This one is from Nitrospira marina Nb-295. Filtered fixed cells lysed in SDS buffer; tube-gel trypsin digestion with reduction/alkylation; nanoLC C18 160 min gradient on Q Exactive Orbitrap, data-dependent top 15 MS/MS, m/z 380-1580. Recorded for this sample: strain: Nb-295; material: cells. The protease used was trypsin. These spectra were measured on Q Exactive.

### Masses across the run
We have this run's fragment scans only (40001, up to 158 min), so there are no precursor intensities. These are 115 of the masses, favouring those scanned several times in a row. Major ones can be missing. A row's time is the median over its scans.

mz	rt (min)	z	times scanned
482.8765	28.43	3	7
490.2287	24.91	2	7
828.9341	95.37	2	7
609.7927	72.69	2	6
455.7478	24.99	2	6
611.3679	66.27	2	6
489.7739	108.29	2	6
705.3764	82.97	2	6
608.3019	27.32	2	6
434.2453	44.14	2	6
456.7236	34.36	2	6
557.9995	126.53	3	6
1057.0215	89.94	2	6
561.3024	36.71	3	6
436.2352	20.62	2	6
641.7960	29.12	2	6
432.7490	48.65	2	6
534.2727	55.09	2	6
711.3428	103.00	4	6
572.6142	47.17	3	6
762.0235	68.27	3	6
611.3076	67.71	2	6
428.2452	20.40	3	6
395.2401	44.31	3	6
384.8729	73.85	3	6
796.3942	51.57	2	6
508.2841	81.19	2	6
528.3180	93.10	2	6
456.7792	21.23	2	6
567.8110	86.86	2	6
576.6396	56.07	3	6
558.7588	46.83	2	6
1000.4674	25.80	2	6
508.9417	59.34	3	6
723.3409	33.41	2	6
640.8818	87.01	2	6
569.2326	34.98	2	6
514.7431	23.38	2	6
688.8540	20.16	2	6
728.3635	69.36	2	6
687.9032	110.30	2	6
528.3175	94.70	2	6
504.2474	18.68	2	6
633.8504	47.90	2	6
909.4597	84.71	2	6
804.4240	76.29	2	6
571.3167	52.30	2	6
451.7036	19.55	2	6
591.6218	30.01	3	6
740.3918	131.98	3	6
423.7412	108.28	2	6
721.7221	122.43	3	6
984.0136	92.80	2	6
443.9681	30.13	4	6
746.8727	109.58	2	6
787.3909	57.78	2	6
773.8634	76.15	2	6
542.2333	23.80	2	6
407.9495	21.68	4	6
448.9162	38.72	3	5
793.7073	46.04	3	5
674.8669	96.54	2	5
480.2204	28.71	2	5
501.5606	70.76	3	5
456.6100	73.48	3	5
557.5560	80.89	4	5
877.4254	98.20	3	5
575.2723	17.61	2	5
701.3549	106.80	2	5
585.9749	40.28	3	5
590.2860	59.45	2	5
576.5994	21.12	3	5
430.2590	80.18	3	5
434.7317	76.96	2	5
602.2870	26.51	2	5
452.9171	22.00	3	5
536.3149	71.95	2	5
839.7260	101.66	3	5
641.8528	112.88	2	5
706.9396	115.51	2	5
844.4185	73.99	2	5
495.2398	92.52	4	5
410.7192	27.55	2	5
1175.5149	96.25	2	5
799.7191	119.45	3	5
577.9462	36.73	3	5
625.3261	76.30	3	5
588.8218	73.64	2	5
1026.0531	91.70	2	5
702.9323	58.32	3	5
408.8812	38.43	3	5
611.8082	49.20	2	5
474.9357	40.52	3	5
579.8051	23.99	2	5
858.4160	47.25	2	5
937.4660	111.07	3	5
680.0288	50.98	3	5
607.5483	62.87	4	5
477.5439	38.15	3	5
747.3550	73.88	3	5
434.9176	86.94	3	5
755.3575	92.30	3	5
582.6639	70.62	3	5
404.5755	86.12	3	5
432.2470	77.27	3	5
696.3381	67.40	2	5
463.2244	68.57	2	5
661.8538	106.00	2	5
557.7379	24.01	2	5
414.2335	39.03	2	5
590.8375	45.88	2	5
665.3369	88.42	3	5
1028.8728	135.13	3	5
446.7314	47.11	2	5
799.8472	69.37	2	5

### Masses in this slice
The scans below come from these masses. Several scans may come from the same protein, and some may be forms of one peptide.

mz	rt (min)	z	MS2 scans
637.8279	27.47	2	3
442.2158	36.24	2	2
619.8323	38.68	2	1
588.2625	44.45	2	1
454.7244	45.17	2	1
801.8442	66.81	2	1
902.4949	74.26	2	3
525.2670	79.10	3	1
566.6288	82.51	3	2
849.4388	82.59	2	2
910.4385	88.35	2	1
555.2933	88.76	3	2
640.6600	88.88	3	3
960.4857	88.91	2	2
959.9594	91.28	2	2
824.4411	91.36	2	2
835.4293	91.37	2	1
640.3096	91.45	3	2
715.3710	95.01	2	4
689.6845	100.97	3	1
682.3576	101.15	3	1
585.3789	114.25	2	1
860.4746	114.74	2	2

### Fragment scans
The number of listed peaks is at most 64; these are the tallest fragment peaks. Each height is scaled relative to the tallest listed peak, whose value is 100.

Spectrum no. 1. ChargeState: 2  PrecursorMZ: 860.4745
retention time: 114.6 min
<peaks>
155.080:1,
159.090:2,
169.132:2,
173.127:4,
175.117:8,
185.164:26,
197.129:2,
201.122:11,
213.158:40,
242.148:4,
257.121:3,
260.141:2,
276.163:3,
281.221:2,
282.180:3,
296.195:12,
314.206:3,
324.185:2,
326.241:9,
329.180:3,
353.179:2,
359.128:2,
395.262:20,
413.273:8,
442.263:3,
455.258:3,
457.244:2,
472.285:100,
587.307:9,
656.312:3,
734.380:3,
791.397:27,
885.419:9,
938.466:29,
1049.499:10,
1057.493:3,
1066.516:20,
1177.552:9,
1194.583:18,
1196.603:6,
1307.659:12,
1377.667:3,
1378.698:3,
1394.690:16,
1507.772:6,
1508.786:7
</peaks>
Labelled peaks: y1 (175.117); a2 (185.164); b2 (213.158); internal LLS-H2O (296.195); internal LLS (314.206); b3 (326.241); b4-H2O (395.262); b4 (413.273); y5-H2O (587.307); y10-NH3 (1177.552); y10 (1194.583); y11 (1307.659); y12-NH3 (1377.667); y12 (1394.690); y13 (1507.772); y13 isotope (1508.786)
Possible identities:
  VLLSLPTDLYETISR, 85%
Protein: Ribbon-helix-helix protein CopG domain-containing protein (NSPZN2_40695, A0ABM8RZ55, Nitrospira defluvii)

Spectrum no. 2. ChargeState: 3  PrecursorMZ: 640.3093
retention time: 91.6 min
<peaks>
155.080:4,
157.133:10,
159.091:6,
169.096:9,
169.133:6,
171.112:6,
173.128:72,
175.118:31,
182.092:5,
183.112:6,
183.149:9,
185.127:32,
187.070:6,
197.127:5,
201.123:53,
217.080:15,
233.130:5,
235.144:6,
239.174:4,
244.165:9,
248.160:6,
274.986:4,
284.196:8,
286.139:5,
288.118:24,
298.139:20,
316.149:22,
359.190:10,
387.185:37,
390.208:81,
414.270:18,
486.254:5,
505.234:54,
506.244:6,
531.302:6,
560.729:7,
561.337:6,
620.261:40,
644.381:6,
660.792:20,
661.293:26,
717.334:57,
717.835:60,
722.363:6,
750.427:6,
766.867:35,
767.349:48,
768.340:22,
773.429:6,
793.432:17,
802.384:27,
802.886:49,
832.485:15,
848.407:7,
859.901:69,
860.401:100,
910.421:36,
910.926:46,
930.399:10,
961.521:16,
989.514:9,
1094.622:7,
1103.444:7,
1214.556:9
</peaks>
Labelled peaks: a2 (173.128); y1 (175.118); b2-H2O (183.112); b2 (201.123); y3 (390.208); y4 (505.234); y5 (620.261); b7 (722.363); y15++ (859.901); y15++ isotope (860.401); y16++ (910.421); y16++ isotope (910.926); y7 (930.399); b10 (989.514)
Possible identities:
  VTEAVVTVPAYFDDSQR, carrying a sodium ion in place of a proton (+21.982 Da) at an undetermined site, 90%
Protein: a variant or close relative of Chaperone protein DnaK (dnaK, A0A0K2GDF1, Nitrospira moscoviensis)

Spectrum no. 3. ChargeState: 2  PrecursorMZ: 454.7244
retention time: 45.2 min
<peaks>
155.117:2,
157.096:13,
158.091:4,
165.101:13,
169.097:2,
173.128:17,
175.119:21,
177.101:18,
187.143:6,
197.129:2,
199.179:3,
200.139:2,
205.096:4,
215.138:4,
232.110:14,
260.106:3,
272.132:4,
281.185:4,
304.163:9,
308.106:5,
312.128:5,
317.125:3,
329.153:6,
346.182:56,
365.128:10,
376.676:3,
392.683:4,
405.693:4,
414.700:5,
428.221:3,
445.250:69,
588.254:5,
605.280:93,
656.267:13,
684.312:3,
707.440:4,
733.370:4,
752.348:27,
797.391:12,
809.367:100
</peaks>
Labelled peaks: b2 (157.096); y1-NH3 (158.091); y1 (175.119); internal GF-CO (177.101); internal GF (205.096); internal C[Carbamidomethyl]V-CO (232.110); internal C[Carbamidomethyl]V (260.106); y2-NH3 (272.132); b3 (304.163); internal FC[Carbamidomethyl] (308.106); internal C[Carbamidomethyl]VG (317.125); y3-NH3 (329.153); y3 (346.182); internal GFC[Carbamidomethyl] (365.128); y6++ (376.676); y4-NH3 (428.221); y4 (445.250); y5-NH3 (588.254); y5 (605.280); y6 (752.348); y7 (809.367)
Possible identities:
  VGFC[Carbamidomethyl]VGNR, 99%
Protein: Glutamate--pyruvate aminotransferase AlaC (alaC, A0ABM8QV46, Nitrospira defluvii)

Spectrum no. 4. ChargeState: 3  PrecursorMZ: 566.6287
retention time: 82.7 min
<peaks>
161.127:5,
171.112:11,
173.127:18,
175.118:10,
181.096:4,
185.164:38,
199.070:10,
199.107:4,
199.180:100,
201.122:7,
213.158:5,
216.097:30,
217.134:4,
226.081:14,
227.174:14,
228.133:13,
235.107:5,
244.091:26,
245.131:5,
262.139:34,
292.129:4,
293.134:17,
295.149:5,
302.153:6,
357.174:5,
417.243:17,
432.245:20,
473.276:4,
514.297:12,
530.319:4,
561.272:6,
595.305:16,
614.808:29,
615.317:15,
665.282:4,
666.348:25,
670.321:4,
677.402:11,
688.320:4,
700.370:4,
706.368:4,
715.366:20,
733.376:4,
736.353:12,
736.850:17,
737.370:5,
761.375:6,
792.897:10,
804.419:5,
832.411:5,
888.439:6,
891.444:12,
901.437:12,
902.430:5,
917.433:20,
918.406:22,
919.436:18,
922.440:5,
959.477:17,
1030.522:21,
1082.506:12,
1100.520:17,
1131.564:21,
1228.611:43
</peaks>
Labelled peaks: no ion series assigned
Possible identities: unknown

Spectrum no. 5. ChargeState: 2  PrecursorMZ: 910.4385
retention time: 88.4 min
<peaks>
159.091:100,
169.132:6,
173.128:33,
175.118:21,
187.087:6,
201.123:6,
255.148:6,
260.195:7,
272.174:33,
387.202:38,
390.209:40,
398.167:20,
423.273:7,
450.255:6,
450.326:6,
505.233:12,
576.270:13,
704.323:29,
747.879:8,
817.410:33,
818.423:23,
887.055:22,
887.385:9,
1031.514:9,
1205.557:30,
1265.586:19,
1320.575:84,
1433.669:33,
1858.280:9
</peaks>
Labelled peaks: imm. W (159.091); a2 (173.128); y1 (175.118); b2 (201.123); b3 (387.202); y4 (390.209); y5 (505.233); y6 (576.270); y7 (704.323); y8 (817.410); y10 (1031.514); y11 (1205.557); y12 (1320.575); y13 (1433.669)
Possible identities:
  SIWIDC[Propionamide]DVIQADGGTR, 90%
Protein: Ribonuclease PH (rph, A0A0K2GCU8, Nitrospira moscoviensis)

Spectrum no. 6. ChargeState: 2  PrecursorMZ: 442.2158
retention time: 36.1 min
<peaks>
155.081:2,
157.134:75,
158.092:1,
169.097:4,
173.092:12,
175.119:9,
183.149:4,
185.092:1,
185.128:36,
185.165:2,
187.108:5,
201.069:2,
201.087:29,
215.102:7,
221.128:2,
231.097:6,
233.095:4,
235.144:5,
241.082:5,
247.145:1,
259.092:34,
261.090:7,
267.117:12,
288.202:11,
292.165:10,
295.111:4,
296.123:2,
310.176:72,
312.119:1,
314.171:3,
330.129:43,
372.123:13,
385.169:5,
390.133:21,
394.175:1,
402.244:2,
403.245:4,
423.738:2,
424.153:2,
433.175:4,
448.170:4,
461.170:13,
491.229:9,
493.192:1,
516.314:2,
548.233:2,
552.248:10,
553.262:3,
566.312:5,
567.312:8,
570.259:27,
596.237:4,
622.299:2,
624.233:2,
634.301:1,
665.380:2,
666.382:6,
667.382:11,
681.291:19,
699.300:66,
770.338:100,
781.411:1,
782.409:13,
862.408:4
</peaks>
Labelled peaks: a2 (157.134); internal AE-CO (173.092); b2 (185.128); internal AE (201.087); internal EE-CO (231.097); internal EM-CO (233.095); internal EE-H2O (241.082); internal EE (259.092); internal EM (261.090); internal MY-CO (267.117); y2-H2O (292.165); internal MY (295.111); y2 (310.176); internal AEE-H2O (312.119); b3 (314.171); internal AEE (330.129); internal EEM-H2O (372.123); internal EEM (390.133); internal EMY (424.153); internal AEEM (461.170); y4-H2O (552.248); y4 (570.259); y5-H2O (681.291); y5 (699.300); y6 (770.338)
Possible identities:
  LAEEMYK, 85%
Protein: Chaperone protein DnaK (dnaK, A0A0K2GDF1, Nitrospira moscoviensis)

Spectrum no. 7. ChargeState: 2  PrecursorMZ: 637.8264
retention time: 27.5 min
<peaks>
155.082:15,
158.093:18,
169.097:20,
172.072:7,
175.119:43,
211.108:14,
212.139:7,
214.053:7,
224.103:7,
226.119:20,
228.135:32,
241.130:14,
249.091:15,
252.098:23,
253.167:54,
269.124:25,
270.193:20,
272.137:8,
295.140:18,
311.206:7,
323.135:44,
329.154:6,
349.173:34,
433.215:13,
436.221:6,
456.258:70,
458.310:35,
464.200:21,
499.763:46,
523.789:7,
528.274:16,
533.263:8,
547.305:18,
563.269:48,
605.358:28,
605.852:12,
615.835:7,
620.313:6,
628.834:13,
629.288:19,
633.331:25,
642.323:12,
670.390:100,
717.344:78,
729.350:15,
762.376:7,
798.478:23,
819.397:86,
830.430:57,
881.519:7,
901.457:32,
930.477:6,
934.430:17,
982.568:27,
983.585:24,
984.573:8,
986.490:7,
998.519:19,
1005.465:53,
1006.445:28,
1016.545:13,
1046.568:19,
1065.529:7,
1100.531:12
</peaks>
Labelled peaks: no ion series assigned
Possible identities: unassigned

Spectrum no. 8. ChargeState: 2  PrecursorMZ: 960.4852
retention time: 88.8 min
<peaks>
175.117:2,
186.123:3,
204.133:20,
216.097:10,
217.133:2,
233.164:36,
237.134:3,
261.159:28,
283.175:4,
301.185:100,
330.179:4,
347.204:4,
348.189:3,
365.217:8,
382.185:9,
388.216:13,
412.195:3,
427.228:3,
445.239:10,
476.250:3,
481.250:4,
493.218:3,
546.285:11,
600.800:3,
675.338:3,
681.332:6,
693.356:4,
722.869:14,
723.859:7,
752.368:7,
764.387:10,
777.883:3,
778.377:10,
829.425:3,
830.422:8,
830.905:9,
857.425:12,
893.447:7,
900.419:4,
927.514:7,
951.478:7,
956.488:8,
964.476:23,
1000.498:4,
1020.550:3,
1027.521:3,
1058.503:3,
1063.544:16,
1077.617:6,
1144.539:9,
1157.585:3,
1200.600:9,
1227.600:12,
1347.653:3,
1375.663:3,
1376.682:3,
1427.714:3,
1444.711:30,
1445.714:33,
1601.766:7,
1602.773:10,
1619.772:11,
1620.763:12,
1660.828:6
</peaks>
Labelled peaks: no ion series assigned
Possible identities: not identified

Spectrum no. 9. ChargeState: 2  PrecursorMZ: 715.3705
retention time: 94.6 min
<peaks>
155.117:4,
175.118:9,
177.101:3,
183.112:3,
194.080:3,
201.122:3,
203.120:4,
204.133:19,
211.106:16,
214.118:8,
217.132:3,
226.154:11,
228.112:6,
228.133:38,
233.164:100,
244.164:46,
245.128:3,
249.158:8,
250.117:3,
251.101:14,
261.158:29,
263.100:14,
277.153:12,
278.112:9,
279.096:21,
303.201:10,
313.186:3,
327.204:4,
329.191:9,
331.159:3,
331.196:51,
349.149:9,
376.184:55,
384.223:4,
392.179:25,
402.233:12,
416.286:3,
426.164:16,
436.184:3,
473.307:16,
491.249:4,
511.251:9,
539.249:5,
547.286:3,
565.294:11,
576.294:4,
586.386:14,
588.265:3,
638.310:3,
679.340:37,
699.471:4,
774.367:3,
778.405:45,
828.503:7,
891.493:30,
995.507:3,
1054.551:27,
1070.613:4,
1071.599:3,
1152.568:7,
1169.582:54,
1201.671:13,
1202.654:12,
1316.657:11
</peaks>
Labelled peaks: no ion series assigned
Possible identities: no reliable match

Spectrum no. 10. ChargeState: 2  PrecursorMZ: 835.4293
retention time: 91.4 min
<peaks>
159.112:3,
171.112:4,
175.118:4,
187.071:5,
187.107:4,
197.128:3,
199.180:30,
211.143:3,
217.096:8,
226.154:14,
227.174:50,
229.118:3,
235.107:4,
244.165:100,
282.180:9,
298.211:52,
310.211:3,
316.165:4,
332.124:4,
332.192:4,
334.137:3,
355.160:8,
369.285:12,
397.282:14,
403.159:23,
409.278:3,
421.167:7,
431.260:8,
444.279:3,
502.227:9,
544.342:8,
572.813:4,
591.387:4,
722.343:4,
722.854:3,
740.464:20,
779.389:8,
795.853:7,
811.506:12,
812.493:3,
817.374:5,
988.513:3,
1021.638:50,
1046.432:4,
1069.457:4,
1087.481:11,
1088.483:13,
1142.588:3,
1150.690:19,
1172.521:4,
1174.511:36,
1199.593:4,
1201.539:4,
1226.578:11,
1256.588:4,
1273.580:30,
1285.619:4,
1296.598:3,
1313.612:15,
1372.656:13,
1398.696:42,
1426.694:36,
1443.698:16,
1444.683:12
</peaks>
Labelled peaks: internal VS-CO (159.112); internal AV (171.112); internal VS (187.107); a2 (199.180); internal LP (211.143); y2-H2O (226.154); b2 (227.174); y2 (244.165); b3 (298.211); a4 (369.285); b4 (397.282); y4 (444.279); y13++ (722.343); y9 (1087.481); y9 isotope (1088.483); y10 (1174.511); b11 (1226.578); y11 (1273.580); a12 (1285.619); b12 (1313.612); y12 (1372.656); a13 (1398.696); b13 (1426.694)
Possible identities:
  LIAVVSGFC[Carbamidomethyl]QESLPK + a sodium ion in place of a proton (+21.982 Da) (site open), 90%
Protein: a variant or close relative of ATP citrate lyase, alpha subunit (aclA, A0A0K2G940, Nitrospira moscoviensis)

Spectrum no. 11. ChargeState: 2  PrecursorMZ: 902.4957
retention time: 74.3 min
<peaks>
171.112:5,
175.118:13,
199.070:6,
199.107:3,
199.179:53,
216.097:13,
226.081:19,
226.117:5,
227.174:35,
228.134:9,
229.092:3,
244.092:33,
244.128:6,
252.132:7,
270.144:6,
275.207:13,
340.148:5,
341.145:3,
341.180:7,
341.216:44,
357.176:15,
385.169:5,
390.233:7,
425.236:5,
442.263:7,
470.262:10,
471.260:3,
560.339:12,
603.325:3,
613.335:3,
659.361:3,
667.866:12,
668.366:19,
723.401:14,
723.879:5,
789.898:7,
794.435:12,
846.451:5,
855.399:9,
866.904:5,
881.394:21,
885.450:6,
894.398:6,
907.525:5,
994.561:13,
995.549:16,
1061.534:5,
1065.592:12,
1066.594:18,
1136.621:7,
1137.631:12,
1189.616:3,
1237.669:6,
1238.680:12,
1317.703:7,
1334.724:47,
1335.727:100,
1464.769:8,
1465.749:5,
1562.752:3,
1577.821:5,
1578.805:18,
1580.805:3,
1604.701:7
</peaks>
Labelled peaks: internal GL (171.112); internal PT (199.107); a2 (199.179); internal NE-CO (216.097); internal NE-H2O (226.081); b2 (227.174); internal IN (228.134); internal NE (244.092); internal DK (244.128); internal PTA-H2O (252.132); internal PTA (270.144); y2 (275.207); internal NEP (341.145); internal PTAA (341.180); b3 (341.216); internal INE (357.176); y3 (390.233); a4 (442.263); b4 (470.262); y5 (560.339); y13-NH3++ (659.361); y13++ (667.866); b6 (668.366); y6 (723.401); y14-NH3++ (723.879); y7 (794.435); y8 (907.525); y9 (994.561); y10 (1065.592); y11 (1136.621); y12 (1237.669); y13-NH3 (1317.703); y13 (1334.724); y15 (1577.821)
Possible identities:
  IINEPTAASLAYGLDKK, 99%
Protein: Chaperone protein DnaK (dnaK, A0A0K2GDF1, Nitrospira moscoviensis)

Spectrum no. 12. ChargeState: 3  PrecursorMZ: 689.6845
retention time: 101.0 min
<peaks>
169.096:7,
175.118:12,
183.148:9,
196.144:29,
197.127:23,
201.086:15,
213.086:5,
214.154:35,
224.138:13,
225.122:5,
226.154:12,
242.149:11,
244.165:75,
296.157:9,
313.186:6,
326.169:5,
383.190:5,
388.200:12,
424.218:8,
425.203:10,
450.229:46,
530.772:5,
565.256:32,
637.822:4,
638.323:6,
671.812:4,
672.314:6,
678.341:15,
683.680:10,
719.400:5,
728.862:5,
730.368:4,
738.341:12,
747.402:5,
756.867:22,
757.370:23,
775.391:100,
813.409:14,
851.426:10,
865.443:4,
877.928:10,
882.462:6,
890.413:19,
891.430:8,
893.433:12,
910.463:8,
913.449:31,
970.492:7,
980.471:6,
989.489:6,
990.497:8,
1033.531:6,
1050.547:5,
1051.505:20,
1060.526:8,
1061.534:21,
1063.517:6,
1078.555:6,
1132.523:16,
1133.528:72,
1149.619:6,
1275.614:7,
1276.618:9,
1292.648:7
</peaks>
Labelled peaks: no ion series assigned
Possible identities: not identified

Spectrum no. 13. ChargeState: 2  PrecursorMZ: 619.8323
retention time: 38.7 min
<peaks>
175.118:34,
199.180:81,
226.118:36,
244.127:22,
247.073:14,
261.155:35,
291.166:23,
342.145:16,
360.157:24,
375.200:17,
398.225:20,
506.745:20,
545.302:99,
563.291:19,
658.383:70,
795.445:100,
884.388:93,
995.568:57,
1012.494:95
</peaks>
Labelled peaks: no ion series assigned
Possible identities: not identified

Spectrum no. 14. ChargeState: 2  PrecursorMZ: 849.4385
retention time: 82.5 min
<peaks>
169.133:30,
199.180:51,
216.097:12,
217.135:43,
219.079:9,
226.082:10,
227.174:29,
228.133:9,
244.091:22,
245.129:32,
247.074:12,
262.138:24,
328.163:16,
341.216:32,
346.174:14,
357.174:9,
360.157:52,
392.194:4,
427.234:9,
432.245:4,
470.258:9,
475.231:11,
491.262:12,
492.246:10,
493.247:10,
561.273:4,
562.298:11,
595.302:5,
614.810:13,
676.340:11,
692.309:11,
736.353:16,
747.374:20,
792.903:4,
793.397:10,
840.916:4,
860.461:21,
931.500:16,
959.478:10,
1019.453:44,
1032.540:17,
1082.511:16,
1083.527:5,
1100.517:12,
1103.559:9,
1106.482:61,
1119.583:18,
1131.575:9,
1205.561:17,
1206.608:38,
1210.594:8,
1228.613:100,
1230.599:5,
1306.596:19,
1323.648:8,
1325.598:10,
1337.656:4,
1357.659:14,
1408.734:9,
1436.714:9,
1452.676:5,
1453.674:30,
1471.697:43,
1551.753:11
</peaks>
Labelled peaks: no ion series assigned
Possible identities: no reliable match

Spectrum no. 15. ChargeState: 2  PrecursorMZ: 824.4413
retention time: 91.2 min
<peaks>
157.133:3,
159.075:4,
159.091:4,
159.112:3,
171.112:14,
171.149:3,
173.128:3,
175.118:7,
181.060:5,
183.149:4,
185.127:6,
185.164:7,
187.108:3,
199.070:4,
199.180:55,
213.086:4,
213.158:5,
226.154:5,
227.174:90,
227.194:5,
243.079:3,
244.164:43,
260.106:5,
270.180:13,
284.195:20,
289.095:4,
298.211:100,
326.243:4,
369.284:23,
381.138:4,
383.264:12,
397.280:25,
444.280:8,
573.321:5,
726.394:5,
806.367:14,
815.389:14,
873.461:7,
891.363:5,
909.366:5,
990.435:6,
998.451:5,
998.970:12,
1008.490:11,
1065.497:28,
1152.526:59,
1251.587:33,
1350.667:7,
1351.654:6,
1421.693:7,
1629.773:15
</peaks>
Against scan 10, this peptide measures about 21.98 Da lighter. Shared peaks include that scan's b2, b3, b4, y2 and y4. Shifted by that mass: scan 10's y9 to 1065.497, y10 to 1152.526, y11 to 1251.587, y12 to 1350.667.
Labelled peaks: internal IA-CO (157.133); internal VS-CO (159.112); internal AV (171.112); internal IA (185.127); internal VS (187.108); a2 (199.180); y2-H2O (226.154); b2 (227.174); y2 (244.164); internal AVV (270.180); internal IAV (284.195); internal C[Carbamidomethyl]Q (289.095); b3 (298.211); a4 (369.284); internal IAVV (383.264); b4 (397.280); y4 (444.280); y5 (573.321); y9 (1065.497); y10 (1152.526); y11 (1251.587); y12 (1350.667); y13 (1421.693)
Possible identities:
  LIAVVSGFC[Carbamidomethyl]QESLPK, 99%
Protein: a variant or close relative of ATP citrate lyase, alpha subunit (aclA, A0A0K2G940, Nitrospira moscoviensis)

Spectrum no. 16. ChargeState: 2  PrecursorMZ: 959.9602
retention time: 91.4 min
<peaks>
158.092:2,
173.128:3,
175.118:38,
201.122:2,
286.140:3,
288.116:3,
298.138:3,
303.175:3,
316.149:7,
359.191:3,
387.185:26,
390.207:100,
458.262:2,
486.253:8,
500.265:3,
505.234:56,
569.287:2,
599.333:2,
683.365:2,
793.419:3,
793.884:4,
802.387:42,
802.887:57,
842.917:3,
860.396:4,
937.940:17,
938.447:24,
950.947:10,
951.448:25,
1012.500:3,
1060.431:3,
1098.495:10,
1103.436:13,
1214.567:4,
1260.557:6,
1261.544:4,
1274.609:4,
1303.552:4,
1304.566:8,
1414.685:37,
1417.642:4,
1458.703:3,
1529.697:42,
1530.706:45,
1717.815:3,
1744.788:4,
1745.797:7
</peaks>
Labelled peaks: no ion series assigned
Possible identities: no peptide assigned

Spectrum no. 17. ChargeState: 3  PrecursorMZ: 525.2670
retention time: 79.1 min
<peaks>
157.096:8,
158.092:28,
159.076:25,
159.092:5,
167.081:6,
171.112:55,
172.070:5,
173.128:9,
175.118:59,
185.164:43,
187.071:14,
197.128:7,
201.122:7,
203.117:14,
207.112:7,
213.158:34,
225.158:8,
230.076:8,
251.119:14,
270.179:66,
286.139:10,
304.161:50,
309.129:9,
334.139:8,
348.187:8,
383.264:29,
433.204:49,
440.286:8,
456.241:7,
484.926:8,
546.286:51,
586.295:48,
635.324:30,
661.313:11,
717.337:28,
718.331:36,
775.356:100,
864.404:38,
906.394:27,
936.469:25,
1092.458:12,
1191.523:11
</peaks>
Labelled peaks: internal VG (157.096); y1-NH3 (158.092); internal GE-CO (159.076); b2 (171.112); y1 (175.118); internal VI-CO (185.164); internal GE (187.071); internal VI (213.158); internal GGD (230.076); b3 (270.179); internal VGE (286.139); y2 (304.161); b4 (383.264); y3 (433.204); y4 (546.286); y5 (661.313); y6 (718.331); y7 (775.356); y8 (906.394); y10 (1092.458); y11 (1191.523)
Possible identities:
  AVVIVGEMGGDLEER, 99%
Protein: ATP citrate lyase, alpha subunit (aclA, A0A0K2G940, Nitrospira moscoviensis)

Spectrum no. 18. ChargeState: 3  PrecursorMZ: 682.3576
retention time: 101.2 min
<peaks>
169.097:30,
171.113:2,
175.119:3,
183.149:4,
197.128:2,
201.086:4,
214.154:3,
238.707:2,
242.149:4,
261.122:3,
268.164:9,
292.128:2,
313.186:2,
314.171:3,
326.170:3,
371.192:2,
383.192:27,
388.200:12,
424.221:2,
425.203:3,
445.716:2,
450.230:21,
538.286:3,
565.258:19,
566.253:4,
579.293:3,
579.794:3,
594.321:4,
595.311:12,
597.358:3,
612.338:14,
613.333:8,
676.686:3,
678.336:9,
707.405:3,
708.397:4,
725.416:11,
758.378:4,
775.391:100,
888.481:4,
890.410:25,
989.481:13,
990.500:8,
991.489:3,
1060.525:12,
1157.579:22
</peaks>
Labelled peaks: internal PA (169.097); internal LG (171.113); y1 (175.119); internal AE (201.086); a2 (214.154); b2 (242.149); internal YP (261.122); internal PAV (268.164); b3 (313.186); internal LAE (314.171); internal DPL (326.170); internal AELG (371.192); internal PAVD (383.192); y7++ (388.200); b4-H2O (424.221); b4-NH3 (425.203); y8++ (445.716); y4 (450.230); b5-NH3 (538.286); y5 (565.258); y11++ (579.293); y11++ isotope (579.794); b6-H2O (594.321); b6-NH3 (595.311); b6 (612.338); parent-NH3+++ (676.686); y6 (678.336); b7-H2O (707.405); b7-NH3 (708.397); b7 (725.416); y7-NH3 (758.378); y7 (775.391); b8 (888.481); y8 (890.410); y9 (989.481); y10 (1060.525); y11 (1157.579)
Possible identities:
  QLAELGIYPAVDPLDSTSR, 99%
Protein: ATP synthase subunit beta (atpD, A0ABN7KQ02, Nitrospira defluvii)

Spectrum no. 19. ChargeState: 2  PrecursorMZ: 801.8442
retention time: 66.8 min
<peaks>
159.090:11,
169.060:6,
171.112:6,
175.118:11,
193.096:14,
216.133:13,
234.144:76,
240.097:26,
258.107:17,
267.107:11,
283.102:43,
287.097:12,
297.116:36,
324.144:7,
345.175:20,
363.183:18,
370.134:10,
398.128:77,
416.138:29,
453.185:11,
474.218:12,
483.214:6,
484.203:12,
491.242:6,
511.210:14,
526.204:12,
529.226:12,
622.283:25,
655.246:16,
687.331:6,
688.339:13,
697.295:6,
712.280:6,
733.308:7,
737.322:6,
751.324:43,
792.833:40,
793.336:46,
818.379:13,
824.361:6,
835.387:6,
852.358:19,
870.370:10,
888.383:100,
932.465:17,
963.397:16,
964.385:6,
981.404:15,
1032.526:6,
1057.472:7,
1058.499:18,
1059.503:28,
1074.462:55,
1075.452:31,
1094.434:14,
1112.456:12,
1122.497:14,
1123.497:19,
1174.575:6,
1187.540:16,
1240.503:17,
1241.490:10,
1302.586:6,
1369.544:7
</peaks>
Labelled peaks: imm. W (159.090); b2-H2O (169.060); y2-H2O (216.133); y2 (234.144); internal QE-H2O (240.097); internal QE (258.107); internal HE (267.107); b3-H2O (283.102); internal GND (287.097); internal WH (324.144); y3-H2O (345.175); y3 (363.183); b4-H2O (398.128); b4 (416.138); internal WHE (453.185); y4-NH3 (474.218); y4 (491.242); b5-H2O (511.210); internal HEMQ (526.204); b5 (529.226); y5 (622.283); b6-H2O (697.295); y6-H2O (733.308); y12++ (737.322); y6 (751.324); parent-H2O++ (792.833); parent-NH3++ (793.336); a7 (824.361); b7 (852.358); y7-H2O (870.370); y7 (888.383); b8-H2O (963.397); b8-NH3 (964.385); b8 (981.404); y8 (1074.462); b9-H2O (1094.434); b9 (1112.456); y9 (1187.540); b10 (1240.503); y10 (1302.586); b11 (1369.544)
Possible identities:
  EGNDLWHEMQESK, 99%
Protein: ATP synthase subunit beta (atpD, A0ABN7KQ02, Nitrospira defluvii)

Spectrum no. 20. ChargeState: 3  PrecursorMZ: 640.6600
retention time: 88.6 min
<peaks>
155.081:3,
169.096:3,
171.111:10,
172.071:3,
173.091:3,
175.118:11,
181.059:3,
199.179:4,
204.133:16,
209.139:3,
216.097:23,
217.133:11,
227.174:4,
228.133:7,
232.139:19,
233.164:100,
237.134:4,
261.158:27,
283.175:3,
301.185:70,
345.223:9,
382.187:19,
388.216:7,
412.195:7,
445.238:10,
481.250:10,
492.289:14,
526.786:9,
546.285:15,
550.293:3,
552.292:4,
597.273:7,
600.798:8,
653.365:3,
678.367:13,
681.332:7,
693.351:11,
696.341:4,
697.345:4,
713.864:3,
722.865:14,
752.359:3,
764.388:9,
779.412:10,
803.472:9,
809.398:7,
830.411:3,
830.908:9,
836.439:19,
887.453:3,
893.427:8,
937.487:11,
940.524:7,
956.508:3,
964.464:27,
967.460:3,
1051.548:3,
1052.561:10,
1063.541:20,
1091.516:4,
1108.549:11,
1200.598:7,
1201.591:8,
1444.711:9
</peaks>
Labelled peaks: no ion series assigned
Possible identities: no confident match

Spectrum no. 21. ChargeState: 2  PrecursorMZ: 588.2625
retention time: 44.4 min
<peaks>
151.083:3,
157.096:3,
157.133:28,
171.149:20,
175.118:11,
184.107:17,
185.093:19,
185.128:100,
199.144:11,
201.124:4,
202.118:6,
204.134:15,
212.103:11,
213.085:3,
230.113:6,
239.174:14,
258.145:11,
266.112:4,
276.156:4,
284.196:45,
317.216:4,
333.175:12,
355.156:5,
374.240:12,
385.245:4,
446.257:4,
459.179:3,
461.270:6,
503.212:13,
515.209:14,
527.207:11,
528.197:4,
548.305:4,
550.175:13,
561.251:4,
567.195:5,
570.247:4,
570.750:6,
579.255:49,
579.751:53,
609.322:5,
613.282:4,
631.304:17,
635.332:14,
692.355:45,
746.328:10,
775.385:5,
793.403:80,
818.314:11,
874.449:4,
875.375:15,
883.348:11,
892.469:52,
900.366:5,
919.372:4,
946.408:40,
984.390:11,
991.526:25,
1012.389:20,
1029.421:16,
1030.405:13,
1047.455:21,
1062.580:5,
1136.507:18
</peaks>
Labelled peaks: a2 (202.118); b2-H2O (212.103); b2-NH3 (213.085); b2 (230.113); y2-H2O (258.145); y2 (276.156); y3 (333.175); y4 (446.257); b5-NH3 (550.175); b5 (567.195); parent-H2O++ (579.255); parent-NH3++ (579.751); y5 (609.322); y6 (746.328); y7 (875.375); b8-NH3 (883.348); b8 (900.366); y8 (946.408); b9-NH3 (1012.389); b9 (1029.421); y9 (1047.455)
Possible identities:
  QTAEDYLGEK plus a sodium ion in place of a proton (+21.982 Da), site not determined, 90%
Protein: Chaperone protein DnaK (dnaK, A0A0K2GDF1, Nitrospira moscoviensis)

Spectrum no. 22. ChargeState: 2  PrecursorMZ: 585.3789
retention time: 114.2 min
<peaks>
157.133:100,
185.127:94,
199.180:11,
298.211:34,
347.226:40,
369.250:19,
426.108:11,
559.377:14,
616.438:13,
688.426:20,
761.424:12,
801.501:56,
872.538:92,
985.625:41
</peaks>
Labelled peaks: a2 (157.133); b2 (185.127); b3 (298.211); b4 (369.250); y6 (801.501); y7 (872.538); y8 (985.625)
Possible identities:
  IALANR[Methyl]KLTR, 20%
  IALANRK[Methyl]LTR, 10%
These differ only in where the modification sits.
Protein: DUF748 domain-containing protein (NITMOv2_1904, A0A0K2GBS3, Nitrospira moscoviensis), if the peptide is right

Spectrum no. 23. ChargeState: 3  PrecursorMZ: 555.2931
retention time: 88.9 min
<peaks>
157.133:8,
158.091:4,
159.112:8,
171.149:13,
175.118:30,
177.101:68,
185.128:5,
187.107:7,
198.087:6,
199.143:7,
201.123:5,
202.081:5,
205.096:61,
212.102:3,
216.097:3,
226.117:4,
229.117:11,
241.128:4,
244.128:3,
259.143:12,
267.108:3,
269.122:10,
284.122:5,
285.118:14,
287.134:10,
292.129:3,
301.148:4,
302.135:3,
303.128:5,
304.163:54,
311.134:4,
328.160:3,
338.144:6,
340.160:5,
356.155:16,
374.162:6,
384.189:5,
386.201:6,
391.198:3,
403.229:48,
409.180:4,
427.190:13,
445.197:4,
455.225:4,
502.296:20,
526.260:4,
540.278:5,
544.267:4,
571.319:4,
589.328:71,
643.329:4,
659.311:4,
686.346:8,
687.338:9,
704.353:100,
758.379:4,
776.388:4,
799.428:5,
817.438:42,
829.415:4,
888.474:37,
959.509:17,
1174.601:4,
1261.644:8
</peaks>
Labelled peaks: internal AL-CO (157.133); y1-NH3 (158.091); internal VS-CO (159.112); internal VV-CO (171.149); y1 (175.118); a2 (177.101); internal AL (185.128); internal VS (187.107); internal GGT-H2O (198.087); internal VV (199.143); internal LD-CO (201.123); internal SGG (202.081); b2 (205.096); internal GGT (216.097); internal VSG-H2O (226.117); internal LD (229.117); internal VSG (244.128); internal DSV-H2O (284.122); y2-NH3 (287.134); internal VSGG (301.148); internal DSV (302.135); internal SGGT (303.128); b3 (304.163); y3-NH3 (386.201); b4 (403.229); y4 (502.296); y5-H2O (571.319); y5 (589.328); y6-H2O (686.346); b8-H2O (687.338); y6 (704.353); b9-H2O (758.379); b9 (776.388); y7-H2O (799.428); y7 (817.438); b10-H2O (829.415); y8 (888.474); y9 (959.509); y12 (1174.601); b14 (1261.644)
Possible identities:
  GFVVSGGTAALDSVVER, 99%
Protein: 2-oxoglutarate:ferredoxin oxidoreductase, gamma subunit (forC, A0A0K2G856, Nitrospira moscoviensis)

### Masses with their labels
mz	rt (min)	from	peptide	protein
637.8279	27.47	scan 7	unknown	-
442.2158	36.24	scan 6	LAEEMYK	dnaK
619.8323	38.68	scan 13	unknown	-
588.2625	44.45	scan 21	QTAEDYLGEK with a sodium ion in place of a proton (+21.982 Da) (unlocalised)	dnaK
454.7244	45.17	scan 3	VGFC[Carbamidomethyl]VGNR	alaC
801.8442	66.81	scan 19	EGNDLWHEMQESK	atpD
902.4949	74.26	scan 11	IINEPTAASLAYGLDKK	dnaK
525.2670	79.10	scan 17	AVVIVGEMGGDLEER	aclA
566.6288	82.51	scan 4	unknown	-
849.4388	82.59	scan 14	unknown	-
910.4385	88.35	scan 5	SIWIDC[Propionamide]DVIQADGGTR	rph
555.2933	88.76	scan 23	GFVVSGGTAALDSVVER	forC
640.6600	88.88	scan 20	unknown	-
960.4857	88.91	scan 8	unknown	-
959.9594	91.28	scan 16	unknown	-
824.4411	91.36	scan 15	LIAVVSGFC[Carbamidomethyl]QESLPK	a variant or close relative of aclA
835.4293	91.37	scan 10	LIAVVSGFC[Carbamidomethyl]QESLPK with a sodium ion in place of a proton (+21.982 Da); the site is not settled	a variant or close relative of aclA
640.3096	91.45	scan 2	VTEAVVTVPAYFDDSQR and a sodium ion in place of a proton (+21.982 Da), position not fixed by the fragments	a variant or close relative of dnaK
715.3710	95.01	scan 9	unknown	-
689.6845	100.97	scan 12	unknown	-
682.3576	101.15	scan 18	QLAELGIYPAVDPLDSTSR	atpD
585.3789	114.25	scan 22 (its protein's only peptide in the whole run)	IALANR[Methyl]KLTR (only a guess)	DUF748 domain-containing protein (A0A0K2GBS3), if the peptide is right (rests on one peptide)
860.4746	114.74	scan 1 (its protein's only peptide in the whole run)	VLLSLPTDLYETISR	Ribbon-helix-helix protein CopG domain-containing protein (A0ABM8RZ55) (rests on one peptide)

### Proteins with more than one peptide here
- Scans 2, 6, 11 and 21: 4 peptides of Chaperone protein DnaK (dnaK, A0A0K2GDF1, Nitrospira moscoviensis) or of its close relatives.
- Scans 10, 15 and 17: 2 peptides of ATP citrate lyase, alpha subunit (aclA, A0A0K2G940, Nitrospira moscoviensis) or of its close relatives.
- Scans 18 and 19: 2 peptides of ATP synthase subunit beta (atpD, A0ABN7KQ02, Nitrospira defluvii). These scans cover residues 194-206 and 341-359 of its 480 residues.